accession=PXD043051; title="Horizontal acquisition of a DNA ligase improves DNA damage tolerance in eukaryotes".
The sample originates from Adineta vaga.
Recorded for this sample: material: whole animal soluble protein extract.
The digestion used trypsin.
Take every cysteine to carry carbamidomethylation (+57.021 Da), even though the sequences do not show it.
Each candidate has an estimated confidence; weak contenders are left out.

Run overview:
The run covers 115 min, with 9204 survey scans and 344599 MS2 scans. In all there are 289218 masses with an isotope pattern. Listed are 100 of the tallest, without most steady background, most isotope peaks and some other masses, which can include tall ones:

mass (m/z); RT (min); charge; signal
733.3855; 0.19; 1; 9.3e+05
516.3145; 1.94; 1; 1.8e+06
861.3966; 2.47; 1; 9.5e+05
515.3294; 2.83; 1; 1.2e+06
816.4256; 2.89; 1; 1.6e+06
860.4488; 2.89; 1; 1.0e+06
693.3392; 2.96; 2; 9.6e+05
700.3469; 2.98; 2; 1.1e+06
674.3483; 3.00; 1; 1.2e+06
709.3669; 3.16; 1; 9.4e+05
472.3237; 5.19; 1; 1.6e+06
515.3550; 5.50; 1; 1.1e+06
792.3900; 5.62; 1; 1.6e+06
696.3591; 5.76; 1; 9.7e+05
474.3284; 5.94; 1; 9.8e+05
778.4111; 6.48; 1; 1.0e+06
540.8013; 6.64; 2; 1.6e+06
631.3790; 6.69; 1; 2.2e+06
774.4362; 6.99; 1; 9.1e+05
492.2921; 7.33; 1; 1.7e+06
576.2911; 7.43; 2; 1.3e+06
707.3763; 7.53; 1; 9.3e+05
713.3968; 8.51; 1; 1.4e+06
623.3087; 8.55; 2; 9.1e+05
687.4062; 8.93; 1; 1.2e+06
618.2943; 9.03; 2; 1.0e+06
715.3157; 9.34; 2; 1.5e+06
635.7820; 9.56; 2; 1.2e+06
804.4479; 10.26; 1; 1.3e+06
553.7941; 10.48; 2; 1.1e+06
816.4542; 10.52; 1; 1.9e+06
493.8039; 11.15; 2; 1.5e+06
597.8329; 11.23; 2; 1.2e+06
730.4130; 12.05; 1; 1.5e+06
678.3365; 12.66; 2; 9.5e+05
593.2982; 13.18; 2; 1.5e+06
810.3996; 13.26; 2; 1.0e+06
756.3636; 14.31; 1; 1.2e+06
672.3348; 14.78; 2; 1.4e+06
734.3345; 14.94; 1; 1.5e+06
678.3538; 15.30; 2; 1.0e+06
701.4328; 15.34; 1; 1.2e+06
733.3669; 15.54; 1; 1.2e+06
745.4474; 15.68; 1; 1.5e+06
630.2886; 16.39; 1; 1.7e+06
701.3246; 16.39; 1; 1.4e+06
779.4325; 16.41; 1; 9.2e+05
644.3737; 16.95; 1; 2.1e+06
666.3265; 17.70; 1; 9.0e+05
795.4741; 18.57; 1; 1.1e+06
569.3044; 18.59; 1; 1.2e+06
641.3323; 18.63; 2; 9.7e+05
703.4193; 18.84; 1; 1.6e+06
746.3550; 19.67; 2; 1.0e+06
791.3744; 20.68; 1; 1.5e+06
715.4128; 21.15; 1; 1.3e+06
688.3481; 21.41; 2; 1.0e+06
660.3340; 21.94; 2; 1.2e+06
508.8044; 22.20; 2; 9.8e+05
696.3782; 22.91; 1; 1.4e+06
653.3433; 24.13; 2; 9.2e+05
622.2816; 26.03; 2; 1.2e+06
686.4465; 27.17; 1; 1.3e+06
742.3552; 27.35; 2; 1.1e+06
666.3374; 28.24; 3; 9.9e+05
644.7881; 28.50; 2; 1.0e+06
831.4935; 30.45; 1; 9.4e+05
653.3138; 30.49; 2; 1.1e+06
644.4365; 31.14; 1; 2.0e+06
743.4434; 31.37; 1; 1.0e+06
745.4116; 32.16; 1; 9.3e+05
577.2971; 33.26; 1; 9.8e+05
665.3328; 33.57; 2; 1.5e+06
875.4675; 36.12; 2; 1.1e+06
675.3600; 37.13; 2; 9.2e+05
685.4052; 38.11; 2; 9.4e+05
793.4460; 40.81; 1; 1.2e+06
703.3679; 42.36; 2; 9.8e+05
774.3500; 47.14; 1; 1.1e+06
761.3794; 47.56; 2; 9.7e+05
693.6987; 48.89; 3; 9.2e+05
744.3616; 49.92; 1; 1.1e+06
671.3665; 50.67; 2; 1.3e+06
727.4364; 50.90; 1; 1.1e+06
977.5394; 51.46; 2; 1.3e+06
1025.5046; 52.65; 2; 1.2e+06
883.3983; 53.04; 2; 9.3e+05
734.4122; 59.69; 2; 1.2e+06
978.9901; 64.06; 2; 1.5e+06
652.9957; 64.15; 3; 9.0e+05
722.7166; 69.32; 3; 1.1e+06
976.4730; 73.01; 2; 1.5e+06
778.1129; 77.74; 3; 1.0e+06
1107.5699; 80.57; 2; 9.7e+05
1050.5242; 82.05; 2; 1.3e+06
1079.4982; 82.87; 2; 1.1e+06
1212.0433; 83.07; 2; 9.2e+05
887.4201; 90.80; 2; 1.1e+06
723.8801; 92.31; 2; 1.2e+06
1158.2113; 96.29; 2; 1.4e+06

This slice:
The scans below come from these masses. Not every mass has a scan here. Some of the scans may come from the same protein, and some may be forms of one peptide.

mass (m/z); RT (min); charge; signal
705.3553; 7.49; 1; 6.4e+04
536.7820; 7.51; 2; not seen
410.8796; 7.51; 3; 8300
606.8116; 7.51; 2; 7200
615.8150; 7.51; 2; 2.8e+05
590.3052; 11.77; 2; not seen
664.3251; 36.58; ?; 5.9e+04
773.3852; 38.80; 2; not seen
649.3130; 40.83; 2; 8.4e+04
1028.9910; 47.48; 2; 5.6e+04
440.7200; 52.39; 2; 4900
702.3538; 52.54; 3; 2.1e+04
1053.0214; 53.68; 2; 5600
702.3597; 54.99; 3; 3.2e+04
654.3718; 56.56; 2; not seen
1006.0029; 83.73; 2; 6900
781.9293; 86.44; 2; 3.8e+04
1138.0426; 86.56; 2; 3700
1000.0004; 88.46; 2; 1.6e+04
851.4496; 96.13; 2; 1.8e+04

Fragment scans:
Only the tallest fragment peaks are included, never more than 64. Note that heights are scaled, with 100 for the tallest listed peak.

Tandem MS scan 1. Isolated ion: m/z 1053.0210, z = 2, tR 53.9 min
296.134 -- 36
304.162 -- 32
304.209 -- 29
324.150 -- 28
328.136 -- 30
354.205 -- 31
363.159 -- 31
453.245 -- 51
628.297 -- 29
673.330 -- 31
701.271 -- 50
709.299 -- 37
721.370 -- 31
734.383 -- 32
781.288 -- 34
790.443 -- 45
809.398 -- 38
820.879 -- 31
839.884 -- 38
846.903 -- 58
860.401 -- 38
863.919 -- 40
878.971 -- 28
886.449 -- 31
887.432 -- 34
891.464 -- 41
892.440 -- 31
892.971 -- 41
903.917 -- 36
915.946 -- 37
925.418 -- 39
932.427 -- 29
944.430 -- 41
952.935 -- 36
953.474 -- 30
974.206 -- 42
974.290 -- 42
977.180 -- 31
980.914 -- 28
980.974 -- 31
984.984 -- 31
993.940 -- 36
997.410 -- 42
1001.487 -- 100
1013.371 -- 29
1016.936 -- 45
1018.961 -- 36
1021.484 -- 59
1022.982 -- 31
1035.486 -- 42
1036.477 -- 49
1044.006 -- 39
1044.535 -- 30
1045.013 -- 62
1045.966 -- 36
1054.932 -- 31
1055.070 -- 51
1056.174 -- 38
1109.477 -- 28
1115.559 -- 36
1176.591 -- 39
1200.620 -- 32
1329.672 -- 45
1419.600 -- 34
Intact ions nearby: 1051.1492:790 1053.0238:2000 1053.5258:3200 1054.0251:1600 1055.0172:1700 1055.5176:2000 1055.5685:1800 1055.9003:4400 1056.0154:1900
Rank 1: unknown

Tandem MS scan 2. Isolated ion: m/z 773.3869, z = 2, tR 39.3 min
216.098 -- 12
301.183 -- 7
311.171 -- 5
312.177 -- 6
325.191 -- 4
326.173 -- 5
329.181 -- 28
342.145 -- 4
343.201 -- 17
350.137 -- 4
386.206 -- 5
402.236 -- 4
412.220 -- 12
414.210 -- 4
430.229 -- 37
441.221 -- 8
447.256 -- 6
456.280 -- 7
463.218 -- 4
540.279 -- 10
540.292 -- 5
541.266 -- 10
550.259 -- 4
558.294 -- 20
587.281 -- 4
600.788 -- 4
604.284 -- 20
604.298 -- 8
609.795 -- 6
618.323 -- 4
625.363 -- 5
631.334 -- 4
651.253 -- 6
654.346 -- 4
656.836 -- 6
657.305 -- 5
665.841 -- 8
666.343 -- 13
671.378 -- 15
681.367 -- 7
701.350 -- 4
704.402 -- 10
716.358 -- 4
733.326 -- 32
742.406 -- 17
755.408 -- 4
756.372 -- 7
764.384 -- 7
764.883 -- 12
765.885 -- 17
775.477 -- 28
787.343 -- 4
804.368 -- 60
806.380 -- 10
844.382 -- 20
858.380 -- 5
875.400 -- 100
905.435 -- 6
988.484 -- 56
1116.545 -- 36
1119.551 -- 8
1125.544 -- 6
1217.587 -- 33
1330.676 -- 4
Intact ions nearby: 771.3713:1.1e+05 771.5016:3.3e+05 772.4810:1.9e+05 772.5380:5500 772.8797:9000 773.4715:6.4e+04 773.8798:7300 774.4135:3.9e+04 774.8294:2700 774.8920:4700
Rank 1: SQITQIAAEYEHR
P(correct): 0.99
Protein: Replication factor C subunit 3 (EDS130_LOCUS23654, A0A815Z245, Adineta ricciae)
Peak assignments: y7 (875.40) | y6 (804.37) | y8 (988.48) | b4 (430.23) | y9 (1116.55) | y10 (1217.59) | y5 (733.33) | b3 (329.18) | y4 (604.28) | b7 (742.41) | b6 (671.38) | y11²⁺+i (666.34) | b2 (216.10) | b4-H2O (412.22) | parent-H2O²⁺+i (764.88) | b5-NH3 (541.27) | b5-H2O (540.28) | y11²⁺ (665.84) | y3 (441.22) | a3 (301.18) | parent-H2O²⁺ (764.38) | int. ITQI (456.28) | y2 (312.18) | y11-H2O²⁺ (656.84) | b3-H2O (311.17) | y7-NH3 (858.38) | y11 (1330.68) | y9-NH3²⁺ (550.26) | y10-NH3²⁺ (600.79) | b6-NH3 (654.35) | a4 (402.24) | y6-NH3 (787.34)

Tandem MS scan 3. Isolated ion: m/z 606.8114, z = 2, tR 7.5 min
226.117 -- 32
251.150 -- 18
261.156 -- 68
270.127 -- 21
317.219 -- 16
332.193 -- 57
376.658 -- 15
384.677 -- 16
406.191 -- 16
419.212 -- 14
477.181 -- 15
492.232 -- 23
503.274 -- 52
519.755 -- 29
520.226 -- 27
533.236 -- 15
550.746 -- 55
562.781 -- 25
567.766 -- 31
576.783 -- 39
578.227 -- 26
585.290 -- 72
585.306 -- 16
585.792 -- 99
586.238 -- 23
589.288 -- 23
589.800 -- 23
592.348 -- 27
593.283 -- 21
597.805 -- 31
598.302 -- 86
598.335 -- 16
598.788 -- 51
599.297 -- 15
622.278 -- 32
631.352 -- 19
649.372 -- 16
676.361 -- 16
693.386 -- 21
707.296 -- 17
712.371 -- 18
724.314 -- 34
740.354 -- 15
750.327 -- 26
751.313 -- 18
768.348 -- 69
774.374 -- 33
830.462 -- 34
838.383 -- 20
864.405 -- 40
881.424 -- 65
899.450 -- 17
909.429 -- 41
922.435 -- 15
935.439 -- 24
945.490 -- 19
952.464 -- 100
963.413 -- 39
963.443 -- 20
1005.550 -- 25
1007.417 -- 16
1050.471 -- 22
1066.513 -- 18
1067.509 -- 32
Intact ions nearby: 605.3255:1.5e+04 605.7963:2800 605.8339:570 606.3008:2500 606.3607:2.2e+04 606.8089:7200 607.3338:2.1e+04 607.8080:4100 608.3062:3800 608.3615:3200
Rank 1: S[Dehydrated]AQNHTFIANK
P(correct): 0.85
Other possibilities: other, probability 0.15
Protein: Aminoglycoside phosphotransferase domain-containing protein (EDS130_LOCUS16632, A0A815NYD9, Adineta ricciae)
Peak assignments: b9 (952.46) | parent-NH3²⁺ (598.30) | b7 (768.35) | y2 (261.16) | b8 (881.42) | y3 (332.19) | b8-NH3 (864.41) | y7 (830.46) | parent-H2O²⁺ (597.81) | y5 (592.35) | b5 (520.23) | b7-H2O (750.33) | b9-NH3 (935.44) | a5 (492.23) | y6 (693.39) | b7-NH3 (751.31) | b10 (1066.51) | b7²⁺ (384.68) | y6-NH3 (676.36)

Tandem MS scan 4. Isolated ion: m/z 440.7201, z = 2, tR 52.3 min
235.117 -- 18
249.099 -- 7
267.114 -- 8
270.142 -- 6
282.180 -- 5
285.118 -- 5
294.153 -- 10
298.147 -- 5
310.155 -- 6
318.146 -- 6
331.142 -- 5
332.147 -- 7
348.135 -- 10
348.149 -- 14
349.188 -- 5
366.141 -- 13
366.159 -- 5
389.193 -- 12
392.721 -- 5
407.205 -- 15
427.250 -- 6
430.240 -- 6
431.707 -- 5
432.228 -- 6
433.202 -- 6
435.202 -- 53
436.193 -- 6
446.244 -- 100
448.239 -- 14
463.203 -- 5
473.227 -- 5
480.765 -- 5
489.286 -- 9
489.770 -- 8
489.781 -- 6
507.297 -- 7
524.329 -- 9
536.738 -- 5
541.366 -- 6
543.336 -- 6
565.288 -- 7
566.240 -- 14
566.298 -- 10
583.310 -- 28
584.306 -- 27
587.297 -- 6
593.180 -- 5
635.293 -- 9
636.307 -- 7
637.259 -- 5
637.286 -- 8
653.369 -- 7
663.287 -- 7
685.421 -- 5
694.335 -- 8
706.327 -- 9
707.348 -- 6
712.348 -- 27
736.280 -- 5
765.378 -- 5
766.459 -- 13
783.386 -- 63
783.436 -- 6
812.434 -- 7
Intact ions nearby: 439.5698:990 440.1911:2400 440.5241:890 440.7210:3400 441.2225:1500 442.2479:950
Rank 1: PAEHPMAK
P(correct): 0.99
Protein: Aminoglycoside phosphotransferase domain-containing protein (EDS130_LOCUS16632, A0A815NYD9, Adineta ricciae)
Peak assignments: y4 (446.24) | y7 (783.39) | b4 (435.20) | y5 (583.31) | y6 (712.35) | int. HP (235.12) | a4 (407.21) | y6-H2O (694.34) | b6 (663.29) | b6²⁺ (332.15) | a3 (270.14) | y3 (349.19) | y7-H2O (765.38) | int. HPM (366.16)

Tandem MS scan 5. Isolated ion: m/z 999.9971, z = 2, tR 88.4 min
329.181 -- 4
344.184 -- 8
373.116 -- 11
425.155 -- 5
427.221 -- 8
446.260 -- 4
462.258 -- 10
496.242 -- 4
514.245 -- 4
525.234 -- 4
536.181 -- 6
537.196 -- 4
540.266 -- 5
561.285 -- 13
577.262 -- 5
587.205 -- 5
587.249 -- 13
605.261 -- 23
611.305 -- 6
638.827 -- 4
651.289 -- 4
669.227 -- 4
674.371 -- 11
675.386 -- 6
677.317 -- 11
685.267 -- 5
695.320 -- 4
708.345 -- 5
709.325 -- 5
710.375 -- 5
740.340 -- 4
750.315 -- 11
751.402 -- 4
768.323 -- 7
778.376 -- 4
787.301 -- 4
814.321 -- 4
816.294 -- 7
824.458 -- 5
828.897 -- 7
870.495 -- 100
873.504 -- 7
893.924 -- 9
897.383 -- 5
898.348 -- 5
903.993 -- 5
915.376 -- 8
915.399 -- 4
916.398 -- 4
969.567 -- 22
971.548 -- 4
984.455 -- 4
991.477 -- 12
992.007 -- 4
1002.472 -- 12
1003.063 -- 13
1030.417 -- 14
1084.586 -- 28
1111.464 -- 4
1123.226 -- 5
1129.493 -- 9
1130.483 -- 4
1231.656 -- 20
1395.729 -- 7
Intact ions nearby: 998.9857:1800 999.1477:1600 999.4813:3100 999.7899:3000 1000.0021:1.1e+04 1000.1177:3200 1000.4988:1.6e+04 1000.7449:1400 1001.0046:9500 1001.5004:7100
Rank 1: TLETCYFDVPVLDDAIK
P(correct): 0.99
Protein: Myotubularin phosphatase domain-containing protein (XAT740_LOCUS25343, A0A814YS36, Adineta ricciae)
Peak assignments: y8 (870.50) | y10 (1084.59) | b5 (605.26) | y9 (969.57) | y11 (1231.66) | b8 (1030.42) | y5 (561.29) | b5-H2O (587.25) | parent-NH3²⁺ (991.48) | y6 (674.37) | b6-H2O (750.32) | b9 (1129.49) | b4-H2O (427.22) | b3 (344.18) | b6 (768.32) | int. PVLDDA (611.31) | b7-H2O (897.38) | a5 (577.26) | int. PVLDD (540.27) | y4 (446.26) | int. YFDV (525.23) | b9-H2O (1111.46) | b7+i (916.40) | b7 (915.40)

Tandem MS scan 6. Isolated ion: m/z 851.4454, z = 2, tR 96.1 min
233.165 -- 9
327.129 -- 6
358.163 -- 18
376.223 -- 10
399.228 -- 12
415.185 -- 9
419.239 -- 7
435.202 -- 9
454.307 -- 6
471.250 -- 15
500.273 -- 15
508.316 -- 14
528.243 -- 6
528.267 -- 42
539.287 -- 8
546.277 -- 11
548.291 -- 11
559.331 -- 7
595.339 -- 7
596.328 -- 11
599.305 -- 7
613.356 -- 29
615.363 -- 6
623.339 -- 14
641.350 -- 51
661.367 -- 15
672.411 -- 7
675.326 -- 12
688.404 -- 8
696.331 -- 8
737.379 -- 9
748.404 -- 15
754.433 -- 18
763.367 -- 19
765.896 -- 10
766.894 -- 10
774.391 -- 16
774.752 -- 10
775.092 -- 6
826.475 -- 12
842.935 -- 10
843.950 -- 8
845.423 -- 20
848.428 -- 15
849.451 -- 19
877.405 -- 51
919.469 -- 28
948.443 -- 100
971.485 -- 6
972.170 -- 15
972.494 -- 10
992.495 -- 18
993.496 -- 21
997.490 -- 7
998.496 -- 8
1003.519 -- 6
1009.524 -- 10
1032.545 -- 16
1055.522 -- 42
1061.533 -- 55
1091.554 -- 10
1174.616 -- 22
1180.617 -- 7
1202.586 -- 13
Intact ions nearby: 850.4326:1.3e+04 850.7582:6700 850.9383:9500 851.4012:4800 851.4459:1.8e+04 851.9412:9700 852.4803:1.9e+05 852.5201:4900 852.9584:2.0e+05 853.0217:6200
Rank 1: GLLDELLANCDDLLK
P(correct): 0.90
Protein: Replication factor C subunit 3 (EDS130_LOCUS23654, A0A815Z245, Adineta ricciae)
Peak assignments: y8 (948.44) | y9 (1061.53) | b6 (641.35) | y7 (877.41) | b5 (528.27) | a6 (613.36) | y10 (1174.62) | y6 (763.37) | int. LDE (358.16) | b7 (754.43) | a5 (500.27) | b6-H2O (623.34) | b4 (399.23) | parent-NH3²⁺ (842.94)

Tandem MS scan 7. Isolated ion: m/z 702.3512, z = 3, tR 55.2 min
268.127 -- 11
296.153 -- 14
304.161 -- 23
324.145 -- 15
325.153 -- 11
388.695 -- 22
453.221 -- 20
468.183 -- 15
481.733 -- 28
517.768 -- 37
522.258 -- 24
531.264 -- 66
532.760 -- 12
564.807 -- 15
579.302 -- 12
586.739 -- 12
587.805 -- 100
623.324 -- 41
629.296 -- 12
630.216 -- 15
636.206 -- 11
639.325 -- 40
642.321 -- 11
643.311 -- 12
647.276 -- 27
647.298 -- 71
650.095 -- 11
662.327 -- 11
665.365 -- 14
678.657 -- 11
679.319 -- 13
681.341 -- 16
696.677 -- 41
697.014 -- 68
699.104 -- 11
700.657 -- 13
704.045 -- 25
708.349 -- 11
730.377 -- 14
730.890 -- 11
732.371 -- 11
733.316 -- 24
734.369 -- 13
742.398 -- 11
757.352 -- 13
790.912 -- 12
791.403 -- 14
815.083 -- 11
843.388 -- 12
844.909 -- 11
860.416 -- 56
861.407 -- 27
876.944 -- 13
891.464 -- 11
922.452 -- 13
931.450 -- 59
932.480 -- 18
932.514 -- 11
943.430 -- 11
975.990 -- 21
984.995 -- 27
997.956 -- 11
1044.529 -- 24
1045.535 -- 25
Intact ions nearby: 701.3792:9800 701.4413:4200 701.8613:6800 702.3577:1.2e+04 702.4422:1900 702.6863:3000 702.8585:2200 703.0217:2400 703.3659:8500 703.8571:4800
Rank 1: not identified

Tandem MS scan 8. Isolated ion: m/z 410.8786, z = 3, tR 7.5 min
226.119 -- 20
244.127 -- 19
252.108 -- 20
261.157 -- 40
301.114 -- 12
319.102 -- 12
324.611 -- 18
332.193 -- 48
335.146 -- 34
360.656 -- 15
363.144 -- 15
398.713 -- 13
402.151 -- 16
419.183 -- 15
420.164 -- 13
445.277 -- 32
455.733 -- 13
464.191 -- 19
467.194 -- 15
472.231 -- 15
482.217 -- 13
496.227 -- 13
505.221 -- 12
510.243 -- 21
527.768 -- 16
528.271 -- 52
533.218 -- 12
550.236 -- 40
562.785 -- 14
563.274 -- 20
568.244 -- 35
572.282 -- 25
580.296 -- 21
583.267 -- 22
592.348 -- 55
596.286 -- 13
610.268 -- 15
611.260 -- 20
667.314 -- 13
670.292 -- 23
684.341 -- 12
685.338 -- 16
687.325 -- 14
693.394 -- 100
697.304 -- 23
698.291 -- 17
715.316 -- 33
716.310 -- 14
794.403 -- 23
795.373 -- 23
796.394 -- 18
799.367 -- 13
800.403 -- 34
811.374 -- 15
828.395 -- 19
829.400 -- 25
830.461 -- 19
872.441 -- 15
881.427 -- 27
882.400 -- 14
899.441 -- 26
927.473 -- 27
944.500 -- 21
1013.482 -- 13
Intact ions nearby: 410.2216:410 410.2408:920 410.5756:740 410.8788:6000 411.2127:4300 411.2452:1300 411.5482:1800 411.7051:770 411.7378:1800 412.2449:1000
Against scan 3, this peptide measures about 18.01 Da heavier. The peaks in common include that scan's y2, y3, y5, y6 and y7. Shifted by that mass: scan 3's b8 to 899.44.
Rank 1: SAQNHTFIANK
P(correct): 0.99
Protein: Aminoglycoside phosphotransferase domain-containing protein (EDS130_LOCUS16632, A0A815NYD9, Adineta ricciae)
Peak assignments: y6 (693.39) | y5 (592.35) | y9-NH3²⁺ (528.27) | y3 (332.19) | y2 (261.16) | y4 (445.28) | b8-H2O (881.43) | y8-NH3 (927.47) | b8 (899.44) | y8 (944.50) | y7 (830.46) | y2-NH3 (244.13) | b8-NH3 (882.40)

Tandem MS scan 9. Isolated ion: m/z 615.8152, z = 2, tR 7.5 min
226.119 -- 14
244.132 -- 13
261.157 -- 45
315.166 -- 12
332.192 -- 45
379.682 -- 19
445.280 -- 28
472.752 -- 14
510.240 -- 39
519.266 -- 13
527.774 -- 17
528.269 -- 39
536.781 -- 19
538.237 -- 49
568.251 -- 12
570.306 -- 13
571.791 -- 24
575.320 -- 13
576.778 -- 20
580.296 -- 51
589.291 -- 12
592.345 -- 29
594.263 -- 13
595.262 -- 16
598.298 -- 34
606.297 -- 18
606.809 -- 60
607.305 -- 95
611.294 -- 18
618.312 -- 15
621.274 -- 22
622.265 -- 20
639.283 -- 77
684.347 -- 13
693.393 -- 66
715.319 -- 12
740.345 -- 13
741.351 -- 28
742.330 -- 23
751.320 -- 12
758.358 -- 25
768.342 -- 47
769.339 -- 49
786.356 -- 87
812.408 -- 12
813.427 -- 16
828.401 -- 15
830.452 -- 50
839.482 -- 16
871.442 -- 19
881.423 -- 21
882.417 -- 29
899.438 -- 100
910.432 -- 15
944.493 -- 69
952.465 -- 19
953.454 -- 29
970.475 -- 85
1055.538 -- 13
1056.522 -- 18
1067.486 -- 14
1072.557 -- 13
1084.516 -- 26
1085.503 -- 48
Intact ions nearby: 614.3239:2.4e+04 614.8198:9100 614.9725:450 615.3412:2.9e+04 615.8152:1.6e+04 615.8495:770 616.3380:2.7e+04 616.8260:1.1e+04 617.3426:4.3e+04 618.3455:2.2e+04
The same neutral mass as scan 8, in a different charge state and at about the same time. Shared peaks include scan 8's b8, y2, y3, y4, y5, y6, y7 and y8.
Rank 1: SAQNHTFIANK
P(correct): 0.99
Protein: Aminoglycoside phosphotransferase domain-containing protein (EDS130_LOCUS16632, A0A815NYD9, Adineta ricciae)
Peak assignments: b8 (899.44) | parent-NH3²⁺ (607.31) | b7 (786.36) | b9 (970.48) | b6 (639.28) | y8 (944.49) | y6 (693.39) | parent-H2O²⁺ (606.81) | y7 (830.45) | b5 (538.24) | b7-H2O (768.34) | y2 (261.16) | y3 (332.19) | a5 (510.24) | y9-NH3²⁺ (528.27) | b8-NH3 (882.42) | y5 (592.35) | b9-NH3 (953.45) | y4 (445.28) | b10 (1084.52) | a7 (758.36) | b6-H2O (621.27) | b8-H2O (881.42) | b6-NH3 (622.27) | b9-H2O (952.47) | y9²⁺ (536.78) | a8 (871.44) | a6 (611.29) | a10 (1056.52) | y9-H2O²⁺ (527.77) | y7-NH3 (813.43) | b10-NH3 (1067.49) | y8²⁺ (472.75) | y5-NH3 (575.32) | y9-NH3 (1055.54) | y2-NH3 (244.13) | y9 (1072.56) | y3-NH3 (315.17)

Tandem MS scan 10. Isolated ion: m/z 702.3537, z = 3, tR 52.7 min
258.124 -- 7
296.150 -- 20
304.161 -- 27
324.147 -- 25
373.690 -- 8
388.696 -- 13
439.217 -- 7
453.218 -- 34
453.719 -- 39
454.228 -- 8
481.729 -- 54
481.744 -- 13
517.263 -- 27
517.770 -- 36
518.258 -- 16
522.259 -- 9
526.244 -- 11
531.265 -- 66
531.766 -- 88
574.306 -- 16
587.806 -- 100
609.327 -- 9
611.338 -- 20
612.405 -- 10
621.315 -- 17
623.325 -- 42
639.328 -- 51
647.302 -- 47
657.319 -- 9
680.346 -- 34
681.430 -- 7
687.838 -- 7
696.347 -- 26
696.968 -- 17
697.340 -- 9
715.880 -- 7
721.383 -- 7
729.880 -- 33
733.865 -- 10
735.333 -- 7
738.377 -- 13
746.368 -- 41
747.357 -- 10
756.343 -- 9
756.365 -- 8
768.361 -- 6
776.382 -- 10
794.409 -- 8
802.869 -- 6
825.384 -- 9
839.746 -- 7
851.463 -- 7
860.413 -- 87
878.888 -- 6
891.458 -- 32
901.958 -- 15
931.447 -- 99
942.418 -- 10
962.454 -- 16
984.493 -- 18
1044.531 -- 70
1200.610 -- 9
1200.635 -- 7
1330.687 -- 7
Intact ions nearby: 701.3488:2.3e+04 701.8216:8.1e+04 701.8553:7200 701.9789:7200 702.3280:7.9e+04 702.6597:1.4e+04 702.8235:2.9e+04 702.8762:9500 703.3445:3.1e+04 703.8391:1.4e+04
Rank 1: not identified

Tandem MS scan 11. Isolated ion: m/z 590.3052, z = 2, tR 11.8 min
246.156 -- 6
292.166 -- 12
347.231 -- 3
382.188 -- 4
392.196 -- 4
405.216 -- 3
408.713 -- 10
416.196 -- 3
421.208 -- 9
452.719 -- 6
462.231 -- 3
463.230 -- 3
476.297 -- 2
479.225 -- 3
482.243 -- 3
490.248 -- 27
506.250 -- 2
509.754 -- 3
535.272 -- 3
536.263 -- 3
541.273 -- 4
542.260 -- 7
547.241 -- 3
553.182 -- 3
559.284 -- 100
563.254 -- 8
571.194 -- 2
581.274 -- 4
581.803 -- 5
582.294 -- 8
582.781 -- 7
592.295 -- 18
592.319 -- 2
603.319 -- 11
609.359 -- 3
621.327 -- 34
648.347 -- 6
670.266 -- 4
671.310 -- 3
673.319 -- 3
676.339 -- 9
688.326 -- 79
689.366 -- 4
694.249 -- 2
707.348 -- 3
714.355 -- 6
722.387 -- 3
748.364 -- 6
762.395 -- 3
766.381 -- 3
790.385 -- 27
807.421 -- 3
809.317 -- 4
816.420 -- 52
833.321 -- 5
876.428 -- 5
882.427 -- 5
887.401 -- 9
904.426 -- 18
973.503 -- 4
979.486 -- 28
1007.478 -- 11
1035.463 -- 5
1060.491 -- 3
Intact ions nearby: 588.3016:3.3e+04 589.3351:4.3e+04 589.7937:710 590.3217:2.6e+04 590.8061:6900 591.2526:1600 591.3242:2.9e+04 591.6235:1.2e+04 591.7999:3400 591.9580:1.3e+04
Rank 1: SLYKEPSEAR
P(correct): 0.98
Protein: Serine/threonine-protein kinase PRP4 homolog (IZO911_LOCUS35421, A0A815FUX7, Adineta steineri)
Peak assignments: y5 (559.28) | y6 (688.33) | y7 (816.42) | b5 (621.33) | y8 (979.49) | y8²⁺ (490.25) | int. YK (292.17) | b5-H2O (603.32) | y7²⁺ (408.71) | int. YKE (421.21) | y5-NH3 (542.26) | y2 (246.16) | y5-H2O (541.27) | y4 (462.23)
Probable second peptide in the scan: TDGCHVYLSK (2+, m/z 590.28): y3 (347.23) | b5 (571.19) | y5 (609.36) | b6 (670.27) | b7 (833.32)

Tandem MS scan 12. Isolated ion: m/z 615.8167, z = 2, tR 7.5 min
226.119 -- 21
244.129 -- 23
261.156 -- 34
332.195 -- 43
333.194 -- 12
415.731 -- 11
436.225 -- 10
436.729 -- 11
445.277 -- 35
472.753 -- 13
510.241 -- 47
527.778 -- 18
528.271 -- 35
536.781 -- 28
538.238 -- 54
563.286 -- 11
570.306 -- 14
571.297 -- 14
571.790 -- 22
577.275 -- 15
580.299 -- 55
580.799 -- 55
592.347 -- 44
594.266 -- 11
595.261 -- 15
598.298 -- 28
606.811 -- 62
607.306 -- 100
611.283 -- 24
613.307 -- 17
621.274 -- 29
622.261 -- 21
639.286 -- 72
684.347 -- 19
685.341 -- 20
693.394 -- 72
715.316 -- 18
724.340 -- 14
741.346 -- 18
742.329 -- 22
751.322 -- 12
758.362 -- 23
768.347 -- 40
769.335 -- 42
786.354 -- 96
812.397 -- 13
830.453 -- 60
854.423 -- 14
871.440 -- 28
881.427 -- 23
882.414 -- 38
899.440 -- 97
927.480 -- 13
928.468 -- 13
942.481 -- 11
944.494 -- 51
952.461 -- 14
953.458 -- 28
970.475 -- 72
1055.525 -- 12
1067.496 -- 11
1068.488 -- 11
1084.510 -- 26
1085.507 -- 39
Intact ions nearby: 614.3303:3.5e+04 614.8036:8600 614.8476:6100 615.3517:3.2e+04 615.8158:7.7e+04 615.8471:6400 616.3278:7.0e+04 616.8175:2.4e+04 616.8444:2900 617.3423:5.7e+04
Same precursor as scan 9 and at about the same time. Recurring here: scan 9's y3, y4, y5, y6, y7, y8, y8²⁺ and y9²⁺.
Rank 1: SAQNHTFIANK
P(correct): 0.99
Protein: Aminoglycoside phosphotransferase domain-containing protein (EDS130_LOCUS16632, A0A815NYD9, Adineta ricciae)
Peak assignments: parent-NH3²⁺ (607.31) | b8 (899.44) | b7 (786.35) | y6 (693.39) | b6 (639.29) | b9 (970.48) | parent-H2O²⁺ (606.81) | y7 (830.45) | b5 (538.24) | y8 (944.49) | a5 (510.24) | y5 (592.35) | y3 (332.20) | b7-H2O (768.35) | b8-NH3 (882.41) | y9-NH3²⁺ (528.27) | y4 (445.28) | y2 (261.16) | b6-H2O (621.27) | a8 (871.44) | y9²⁺ (536.78) | b10 (1084.51) | a7 (758.36) | b8-H2O (881.43) | y2-NH3 (244.13) | b6-NH3 (622.26) | y9-H2O²⁺ (527.78) | b9-H2O (952.46) | y8²⁺ (472.75) | y9-NH3 (1055.53) | y7²⁺ (415.73) | a9 (942.48) | b10-NH3 (1067.50)

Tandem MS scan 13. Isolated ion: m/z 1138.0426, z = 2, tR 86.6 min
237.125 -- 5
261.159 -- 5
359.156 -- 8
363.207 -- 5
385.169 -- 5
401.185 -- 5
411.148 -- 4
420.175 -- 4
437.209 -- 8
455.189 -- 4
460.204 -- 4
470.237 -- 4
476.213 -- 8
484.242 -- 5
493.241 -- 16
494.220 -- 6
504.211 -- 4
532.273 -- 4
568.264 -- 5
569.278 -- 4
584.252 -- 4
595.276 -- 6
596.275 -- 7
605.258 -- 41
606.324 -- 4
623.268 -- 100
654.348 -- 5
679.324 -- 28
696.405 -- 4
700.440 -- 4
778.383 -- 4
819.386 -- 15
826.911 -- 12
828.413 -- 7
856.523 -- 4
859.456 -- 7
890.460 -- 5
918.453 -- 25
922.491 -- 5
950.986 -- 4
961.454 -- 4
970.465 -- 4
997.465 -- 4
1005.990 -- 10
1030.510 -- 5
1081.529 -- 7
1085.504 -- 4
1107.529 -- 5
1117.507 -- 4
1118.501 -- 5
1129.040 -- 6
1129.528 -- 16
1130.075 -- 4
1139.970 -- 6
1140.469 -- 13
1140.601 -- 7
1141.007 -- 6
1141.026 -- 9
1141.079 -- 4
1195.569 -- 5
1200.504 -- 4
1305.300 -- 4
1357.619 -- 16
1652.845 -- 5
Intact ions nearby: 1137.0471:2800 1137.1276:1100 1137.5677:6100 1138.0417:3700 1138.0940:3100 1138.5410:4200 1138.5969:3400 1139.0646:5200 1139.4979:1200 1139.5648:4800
Rank 1: TYATGEPVVYTDWIWMTNK
P(correct): 0.99
Protein: Aminoglycoside phosphotransferase domain-containing protein (EDS130_LOCUS16632, A0A815NYD9, Adineta ricciae)
Peak assignments: b6 (623.27) | b6-H2O (605.26) | y5 (679.32) | b9 (918.45) | y10 (1357.62) | y4 (493.24) | parent-NH3²⁺ (1129.53) | b8 (819.39) | y13²⁺ (826.91) | y17²⁺ (1005.99) | int. ATGE (359.16) | b5-H2O (476.21) | b4 (437.21) | b10 (1081.53) | a6 (595.28) | parent-H2O²⁺ (1129.04) | b5 (494.22) | a9 (890.46) | y13 (1652.85) | a2 (237.13) | int. TGEP (385.17) | y2 (261.16) | y16²⁺ (970.47) | y17-NH3²⁺ (997.47) | y12²⁺ (778.38) | y7-NH3 (961.45)

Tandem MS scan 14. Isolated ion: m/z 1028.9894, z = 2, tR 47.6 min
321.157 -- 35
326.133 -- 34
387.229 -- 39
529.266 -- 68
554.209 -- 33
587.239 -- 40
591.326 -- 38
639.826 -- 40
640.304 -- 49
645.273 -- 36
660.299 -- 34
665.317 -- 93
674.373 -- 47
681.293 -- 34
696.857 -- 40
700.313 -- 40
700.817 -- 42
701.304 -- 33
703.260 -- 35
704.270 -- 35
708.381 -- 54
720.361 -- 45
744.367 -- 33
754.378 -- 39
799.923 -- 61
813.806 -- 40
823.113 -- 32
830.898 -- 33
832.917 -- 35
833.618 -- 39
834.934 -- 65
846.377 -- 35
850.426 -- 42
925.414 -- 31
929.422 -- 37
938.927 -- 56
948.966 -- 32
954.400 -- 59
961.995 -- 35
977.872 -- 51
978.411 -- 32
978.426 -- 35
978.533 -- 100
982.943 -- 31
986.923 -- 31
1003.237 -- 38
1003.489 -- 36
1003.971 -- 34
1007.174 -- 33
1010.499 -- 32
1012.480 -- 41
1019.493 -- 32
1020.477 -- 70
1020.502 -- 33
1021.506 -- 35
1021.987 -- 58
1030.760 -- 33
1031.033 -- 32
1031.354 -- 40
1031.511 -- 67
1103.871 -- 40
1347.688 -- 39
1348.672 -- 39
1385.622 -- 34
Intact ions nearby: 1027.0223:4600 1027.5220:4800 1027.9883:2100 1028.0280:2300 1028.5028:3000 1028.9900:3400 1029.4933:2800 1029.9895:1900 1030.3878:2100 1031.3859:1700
Rank 1: ISDVNKDFAICETYPER
P(correct): 0.40
Other possibilities: other, probability 0.60
Protein: Myotubularin phosphatase domain-containing protein (XAT740_LOCUS25343, A0A814YS36, Adineta ricciae), if the peptide is right
Peak assignments: y5 (665.32) | parent-NH3²⁺ (1020.48) | b5 (529.27) | y7 (954.40) | y11²⁺ (700.82) | b7-H2O (754.38)

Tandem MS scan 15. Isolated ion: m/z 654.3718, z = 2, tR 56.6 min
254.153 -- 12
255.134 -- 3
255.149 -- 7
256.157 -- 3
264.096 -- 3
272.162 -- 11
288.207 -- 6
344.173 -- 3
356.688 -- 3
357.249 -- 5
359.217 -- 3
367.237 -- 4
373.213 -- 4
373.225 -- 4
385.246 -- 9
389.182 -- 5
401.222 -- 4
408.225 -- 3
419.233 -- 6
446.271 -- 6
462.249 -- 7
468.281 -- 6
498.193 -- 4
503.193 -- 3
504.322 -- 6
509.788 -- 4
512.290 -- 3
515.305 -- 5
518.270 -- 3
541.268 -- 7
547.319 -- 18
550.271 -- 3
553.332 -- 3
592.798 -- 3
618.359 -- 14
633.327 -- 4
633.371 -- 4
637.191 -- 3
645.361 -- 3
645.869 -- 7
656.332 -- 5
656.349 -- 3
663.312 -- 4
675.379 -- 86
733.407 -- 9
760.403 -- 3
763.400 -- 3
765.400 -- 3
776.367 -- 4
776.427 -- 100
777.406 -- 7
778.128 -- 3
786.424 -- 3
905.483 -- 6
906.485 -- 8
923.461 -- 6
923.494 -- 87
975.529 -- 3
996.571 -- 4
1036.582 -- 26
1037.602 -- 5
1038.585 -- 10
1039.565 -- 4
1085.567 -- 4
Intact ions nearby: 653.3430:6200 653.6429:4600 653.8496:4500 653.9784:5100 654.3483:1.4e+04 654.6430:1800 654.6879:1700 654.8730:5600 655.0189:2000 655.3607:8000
Rank 1: GTILFTGATASLR
P(correct): 0.99
Protein: nucleoside-diphosphate kinase (EDS130_LOCUS21380, A0A814QZS5, Adineta ricciae)
Peak assignments: y8 (776.43) | y9 (923.49) | y7 (675.38) | y10 (1036.58) | y5 (547.32) | y6 (618.36) | b3-H2O (254.15) | b3 (272.16) | b4 (385.25) | y9-NH3 (906.49) | y9²⁺ (462.25) | y9-H2O (905.48) | y2 (288.21) | y4 (446.27) | a4 (357.25) | y10-H2O²⁺ (509.79) | b6 (633.37) | b4-H2O (367.24) | parent-H2O²⁺ (645.36)

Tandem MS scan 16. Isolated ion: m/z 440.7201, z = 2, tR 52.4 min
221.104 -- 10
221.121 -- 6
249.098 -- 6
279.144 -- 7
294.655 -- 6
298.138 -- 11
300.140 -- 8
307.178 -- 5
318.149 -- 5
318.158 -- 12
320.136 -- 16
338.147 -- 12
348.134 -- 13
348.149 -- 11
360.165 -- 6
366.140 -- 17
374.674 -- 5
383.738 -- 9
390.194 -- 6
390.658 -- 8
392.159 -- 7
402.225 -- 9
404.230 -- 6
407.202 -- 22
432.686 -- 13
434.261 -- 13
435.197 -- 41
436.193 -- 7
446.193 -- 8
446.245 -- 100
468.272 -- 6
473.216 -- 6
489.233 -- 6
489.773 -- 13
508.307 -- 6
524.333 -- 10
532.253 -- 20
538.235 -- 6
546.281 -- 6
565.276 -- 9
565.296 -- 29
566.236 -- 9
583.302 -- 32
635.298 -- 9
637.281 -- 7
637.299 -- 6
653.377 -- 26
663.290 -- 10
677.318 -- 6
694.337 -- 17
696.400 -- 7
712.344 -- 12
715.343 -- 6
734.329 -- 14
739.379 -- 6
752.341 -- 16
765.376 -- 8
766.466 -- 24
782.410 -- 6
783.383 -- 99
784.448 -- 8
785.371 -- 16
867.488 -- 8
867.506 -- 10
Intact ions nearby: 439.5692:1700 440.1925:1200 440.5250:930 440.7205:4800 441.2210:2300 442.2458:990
The same precursor as scan 4 and at about the same time. The peaks in common include that scan's b4, b6, y4, y5, y6 and y7.
Rank 1: PAEHPMAK
P(correct): 0.99
Protein: Aminoglycoside phosphotransferase domain-containing protein (EDS130_LOCUS16632, A0A815NYD9, Adineta ricciae)
Peak assignments: y4 (446.25) | y7 (783.38) | b4 (435.20) | y5 (583.30) | a4 (407.20) | b5 (532.25) | y6-H2O (694.34) | int. AEH-H2O (320.14) | b7 (734.33) | y6 (712.34) | int. AEH (338.15) | b3 (298.14) | b6 (663.29) | a6 (635.30) | y7-H2O (765.38) | int. PMA (300.14)

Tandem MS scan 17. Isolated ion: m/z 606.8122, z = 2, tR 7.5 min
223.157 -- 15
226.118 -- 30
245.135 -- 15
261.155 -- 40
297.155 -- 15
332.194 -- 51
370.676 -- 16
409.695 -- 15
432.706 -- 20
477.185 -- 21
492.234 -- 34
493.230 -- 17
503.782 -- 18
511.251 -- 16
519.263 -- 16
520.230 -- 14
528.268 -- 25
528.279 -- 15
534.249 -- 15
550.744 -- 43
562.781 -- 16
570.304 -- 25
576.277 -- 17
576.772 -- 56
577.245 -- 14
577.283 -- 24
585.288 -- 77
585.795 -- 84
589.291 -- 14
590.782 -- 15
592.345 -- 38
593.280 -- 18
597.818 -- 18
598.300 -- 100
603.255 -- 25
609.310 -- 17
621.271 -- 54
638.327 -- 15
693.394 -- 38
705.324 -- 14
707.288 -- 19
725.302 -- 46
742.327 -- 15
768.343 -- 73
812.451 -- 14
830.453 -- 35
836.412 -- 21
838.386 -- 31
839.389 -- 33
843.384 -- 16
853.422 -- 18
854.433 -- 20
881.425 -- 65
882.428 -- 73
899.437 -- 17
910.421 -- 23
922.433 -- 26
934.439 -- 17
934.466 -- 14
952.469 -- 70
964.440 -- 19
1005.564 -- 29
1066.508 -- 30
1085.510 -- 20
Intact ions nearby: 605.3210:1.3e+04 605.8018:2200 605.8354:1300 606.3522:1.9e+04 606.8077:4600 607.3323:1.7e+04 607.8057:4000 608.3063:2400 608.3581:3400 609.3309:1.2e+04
Same precursor as scan 3 and at about the same time. Shared peaks include that scan's b8, b9, b10, y2, y3, y5, y6 and y7.
Rank 1: S[Dehydrated]AQNHTFIANK
P(correct): 0.85
Other possibilities: other, probability 0.15
Protein: Aminoglycoside phosphotransferase domain-containing protein (EDS130_LOCUS16632, A0A815NYD9, Adineta ricciae)
Peak assignments: parent-NH3²⁺ (598.30) | b8+i (882.43) | b7 (768.34) | b9 (952.47) | b8 (881.43) | b6 (621.27) | y3 (332.19) | y2 (261.16) | y5 (592.35) | y6 (693.39) | y7 (830.45) | a5 (492.23) | b10 (1066.51) | b6-H2O (603.26) | y9-NH3²⁺ (528.27) | b8-NH3²⁺ (432.71) | a6 (593.28) | b5 (520.23) | b9-H2O (934.47) | y7-H2O (812.45)

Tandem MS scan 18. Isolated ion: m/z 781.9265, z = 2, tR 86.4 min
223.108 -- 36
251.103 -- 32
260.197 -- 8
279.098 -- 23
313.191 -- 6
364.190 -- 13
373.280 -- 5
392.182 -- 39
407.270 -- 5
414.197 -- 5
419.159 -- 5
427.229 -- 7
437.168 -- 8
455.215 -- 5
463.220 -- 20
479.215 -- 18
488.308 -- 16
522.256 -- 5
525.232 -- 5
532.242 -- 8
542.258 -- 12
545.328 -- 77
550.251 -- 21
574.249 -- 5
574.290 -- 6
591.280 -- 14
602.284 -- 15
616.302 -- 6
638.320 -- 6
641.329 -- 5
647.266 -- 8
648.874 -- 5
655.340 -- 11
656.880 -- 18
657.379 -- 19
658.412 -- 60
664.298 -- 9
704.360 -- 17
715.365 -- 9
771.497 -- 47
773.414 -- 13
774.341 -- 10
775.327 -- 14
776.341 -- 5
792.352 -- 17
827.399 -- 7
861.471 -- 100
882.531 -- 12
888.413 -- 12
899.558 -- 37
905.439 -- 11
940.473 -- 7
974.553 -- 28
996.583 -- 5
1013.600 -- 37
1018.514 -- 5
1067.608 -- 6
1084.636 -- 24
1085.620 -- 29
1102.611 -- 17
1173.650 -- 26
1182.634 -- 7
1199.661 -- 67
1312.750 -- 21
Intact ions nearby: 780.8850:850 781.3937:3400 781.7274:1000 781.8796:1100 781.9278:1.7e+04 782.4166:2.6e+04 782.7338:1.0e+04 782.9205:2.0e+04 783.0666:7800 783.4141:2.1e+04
Rank 1: SYIDANQLLGDIIK
P(correct): 0.75
Other possibilities: other, probability 0.25
Peak assignments: y5 (545.33) | y11 (1199.66) | y6 (658.41) | y7 (771.50) | int. YID (392.18) | y8 (899.56) | y9 (1013.60) | a2 (223.11) | b2 (251.10) | y10 (1084.64) | b5 (550.25) | y12 (1312.75) | int. YIDA (463.22) | y12²⁺+i (657.38) | b4 (479.22) | y12²⁺ (656.88) | b7 (792.35) | y4 (488.31) | b7-NH3 (775.33) | parent-NH3²⁺ (773.41) | b3 (364.19) | y8-NH3 (882.53) | b8-NH3 (888.41) | b8 (905.44) | b7-H2O (774.34) | b6 (664.30) | b6-NH3 (647.27) | y2 (260.20) | b5-H2O (532.24) | y11-NH3 (1182.63) | int. ANQL (427.23) | y10-NH3 (1067.61) | b9 (1018.51) | y9-NH3 (996.58) | int. IDAN (414.20) | y3 (373.28) | a5 (522.26)

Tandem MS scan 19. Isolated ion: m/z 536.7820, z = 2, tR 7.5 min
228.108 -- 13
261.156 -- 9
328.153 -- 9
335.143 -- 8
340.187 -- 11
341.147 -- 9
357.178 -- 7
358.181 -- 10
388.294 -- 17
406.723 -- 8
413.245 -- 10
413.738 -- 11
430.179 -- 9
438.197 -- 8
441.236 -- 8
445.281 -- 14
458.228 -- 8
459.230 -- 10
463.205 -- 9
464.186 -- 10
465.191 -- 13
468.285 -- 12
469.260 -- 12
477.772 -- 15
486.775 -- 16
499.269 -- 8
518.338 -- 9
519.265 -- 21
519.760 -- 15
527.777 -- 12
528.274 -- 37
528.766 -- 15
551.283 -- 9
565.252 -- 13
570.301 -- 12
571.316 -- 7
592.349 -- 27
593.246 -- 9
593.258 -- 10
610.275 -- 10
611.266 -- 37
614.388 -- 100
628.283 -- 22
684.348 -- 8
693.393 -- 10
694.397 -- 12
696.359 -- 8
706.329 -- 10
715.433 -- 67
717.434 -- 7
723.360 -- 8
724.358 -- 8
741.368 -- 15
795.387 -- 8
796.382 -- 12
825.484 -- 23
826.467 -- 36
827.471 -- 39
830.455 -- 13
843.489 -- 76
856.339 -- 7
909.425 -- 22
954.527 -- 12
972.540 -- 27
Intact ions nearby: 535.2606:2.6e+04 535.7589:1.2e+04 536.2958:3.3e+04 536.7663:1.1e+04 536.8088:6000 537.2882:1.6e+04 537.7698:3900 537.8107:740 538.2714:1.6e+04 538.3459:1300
Against scan 8, the neutral mass is about 158.06 Da lighter. Shared peaks include scan 8's y2, y4, y5, y6 and y7. Shifted by that mass: scan 8's b8 to 741.37 (b6 here).
Rank 1: QNHTFIANK
P(correct): 0.99
Protein: Aminoglycoside phosphotransferase domain-containing protein (EDS130_LOCUS16632, A0A815NYD9, Adineta ricciae)
Peak assignments: y5 (592.35) | b8-NH3 (909.43) | b5 (628.28) | b6 (741.37) | y4 (445.28) | y7 (830.46) | parent-H2O²⁺ (527.78) | b5-H2O (610.28) | y6 (693.39) | b4-NH3 (464.19) | b4-H2O (463.21) | y2 (261.16) | int. HTFI (499.27) | b6-H2O (723.36) | y7-H2O²⁺ (406.72)

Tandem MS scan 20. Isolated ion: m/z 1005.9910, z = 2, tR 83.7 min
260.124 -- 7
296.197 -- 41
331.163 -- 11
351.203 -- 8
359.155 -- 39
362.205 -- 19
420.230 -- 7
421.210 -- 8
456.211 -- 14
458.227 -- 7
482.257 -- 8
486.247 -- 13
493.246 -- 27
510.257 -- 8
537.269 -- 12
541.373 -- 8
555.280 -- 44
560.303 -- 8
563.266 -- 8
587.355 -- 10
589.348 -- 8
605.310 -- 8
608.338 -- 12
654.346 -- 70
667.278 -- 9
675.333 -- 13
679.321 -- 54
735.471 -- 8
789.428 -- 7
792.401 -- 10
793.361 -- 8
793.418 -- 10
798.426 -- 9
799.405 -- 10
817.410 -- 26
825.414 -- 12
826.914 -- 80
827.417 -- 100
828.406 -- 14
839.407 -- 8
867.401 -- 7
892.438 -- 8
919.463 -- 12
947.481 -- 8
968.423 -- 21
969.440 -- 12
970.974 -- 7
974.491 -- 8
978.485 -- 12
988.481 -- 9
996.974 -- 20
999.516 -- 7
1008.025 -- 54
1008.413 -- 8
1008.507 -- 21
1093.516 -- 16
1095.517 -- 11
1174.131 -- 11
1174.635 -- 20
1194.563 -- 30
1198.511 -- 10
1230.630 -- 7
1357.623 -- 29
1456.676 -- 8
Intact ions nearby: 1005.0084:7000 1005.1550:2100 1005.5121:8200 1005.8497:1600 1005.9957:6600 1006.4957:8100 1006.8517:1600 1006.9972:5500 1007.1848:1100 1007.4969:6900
Against scan 13, the neutral mass is about 264.10 Da lighter. Shared peaks include scan 13's y4, y5, y10 and y13²⁺. Shifted by that mass: scan 13's b6 to 359.16 (b4 here), b8 to 555.28 (b6 here), b9 to 654.35 (b7 here), b10 to 817.41 (b8 here).
Rank 1: ATGEPVVYTDWIWMTNK
P(correct): 0.99
Protein: Aminoglycoside phosphotransferase domain-containing protein (EDS130_LOCUS16632, A0A815NYD9, Adineta ricciae)
Peak assignments: y13²⁺+i (827.42) | y13²⁺ (826.91) | b7 (654.35) | y5 (679.32) | b6 (555.28) | int. PVV (296.20) | b4 (359.16) | y9 (1194.56) | y10 (1357.62) | y4 (493.25) | b8 (817.41) | parent-H2O²⁺ (996.97) | y3 (362.21) | y8 (1093.52) | b5 (456.21) | int. PVVYTD (675.33) | b6-H2O (537.27) | y7 (978.49) | a4 (331.16) | b8-H2O (799.41) | y6 (792.40) | y11 (1456.68)

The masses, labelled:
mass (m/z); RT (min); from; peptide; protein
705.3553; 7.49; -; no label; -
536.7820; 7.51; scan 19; QNHTFIANK; Aminoglycoside phosphotransferase domain-containing protein (A0A815NYD9)
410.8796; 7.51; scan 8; SAQNHTFIANK; Aminoglycoside phosphotransferase domain-containing protein (A0A815NYD9)
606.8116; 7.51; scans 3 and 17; S[Dehydrated]AQNHTFIANK; Aminoglycoside phosphotransferase domain-containing protein (A0A815NYD9)
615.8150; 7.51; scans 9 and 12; SAQNHTFIANK; Aminoglycoside phosphotransferase domain-containing protein (A0A815NYD9)
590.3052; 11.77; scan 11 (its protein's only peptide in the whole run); SLYKEPSEAR; Serine/threonine-protein kinase PRP4 homolog (A0A815FUX7) (rests on one peptide)
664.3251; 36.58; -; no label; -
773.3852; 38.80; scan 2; SQITQIAAEYEHR; Replication factor C subunit 3 (A0A815Z245)
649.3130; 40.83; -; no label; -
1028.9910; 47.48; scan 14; ISDVNKDFAICETYPER (only a guess); Myotubularin phosphatase domain-containing protein (A0A814YS36), if the peptide is right
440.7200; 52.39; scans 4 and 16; PAEHPMAK; Aminoglycoside phosphotransferase domain-containing protein (A0A815NYD9)
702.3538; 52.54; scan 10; no label; -
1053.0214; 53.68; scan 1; no label; -
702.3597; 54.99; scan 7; no label; -
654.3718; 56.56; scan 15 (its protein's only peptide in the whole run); GTILFTGATASLR; nucleoside-diphosphate kinase (A0A814QZS5) (rests on one peptide)
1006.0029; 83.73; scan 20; ATGEPVVYTDWIWMTNK; Aminoglycoside phosphotransferase domain-containing protein (A0A815NYD9)
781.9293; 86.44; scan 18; SYIDANQLLGDIIK (uncertain); -
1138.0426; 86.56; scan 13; TYATGEPVVYTDWIWMTNK; Aminoglycoside phosphotransferase domain-containing protein (A0A815NYD9)
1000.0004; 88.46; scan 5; TLETCYFDVPVLDDAIK; Myotubularin phosphatase domain-containing protein (A0A814YS36)
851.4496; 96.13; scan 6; GLLDELLANCDDLLK; Replication factor C subunit 3 (A0A815Z245)

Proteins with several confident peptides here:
- Scans 2 and 6: 2 peptides of Replication factor C subunit 3 (EDS130_LOCUS23654, A0A815Z245, Adineta ricciae). These scans cover residues 294-321 of its 359 residues.
- Scans 3, 4, 8, 9, 12, 13, 16, 17, 19 and 20: 5 peptides of Aminoglycoside phosphotransferase domain-containing protein (EDS130_LOCUS16632, A0A815NYD9, Adineta ricciae). These scans cover residues 32-42, 106-124 and 298-305 of its 326 residues.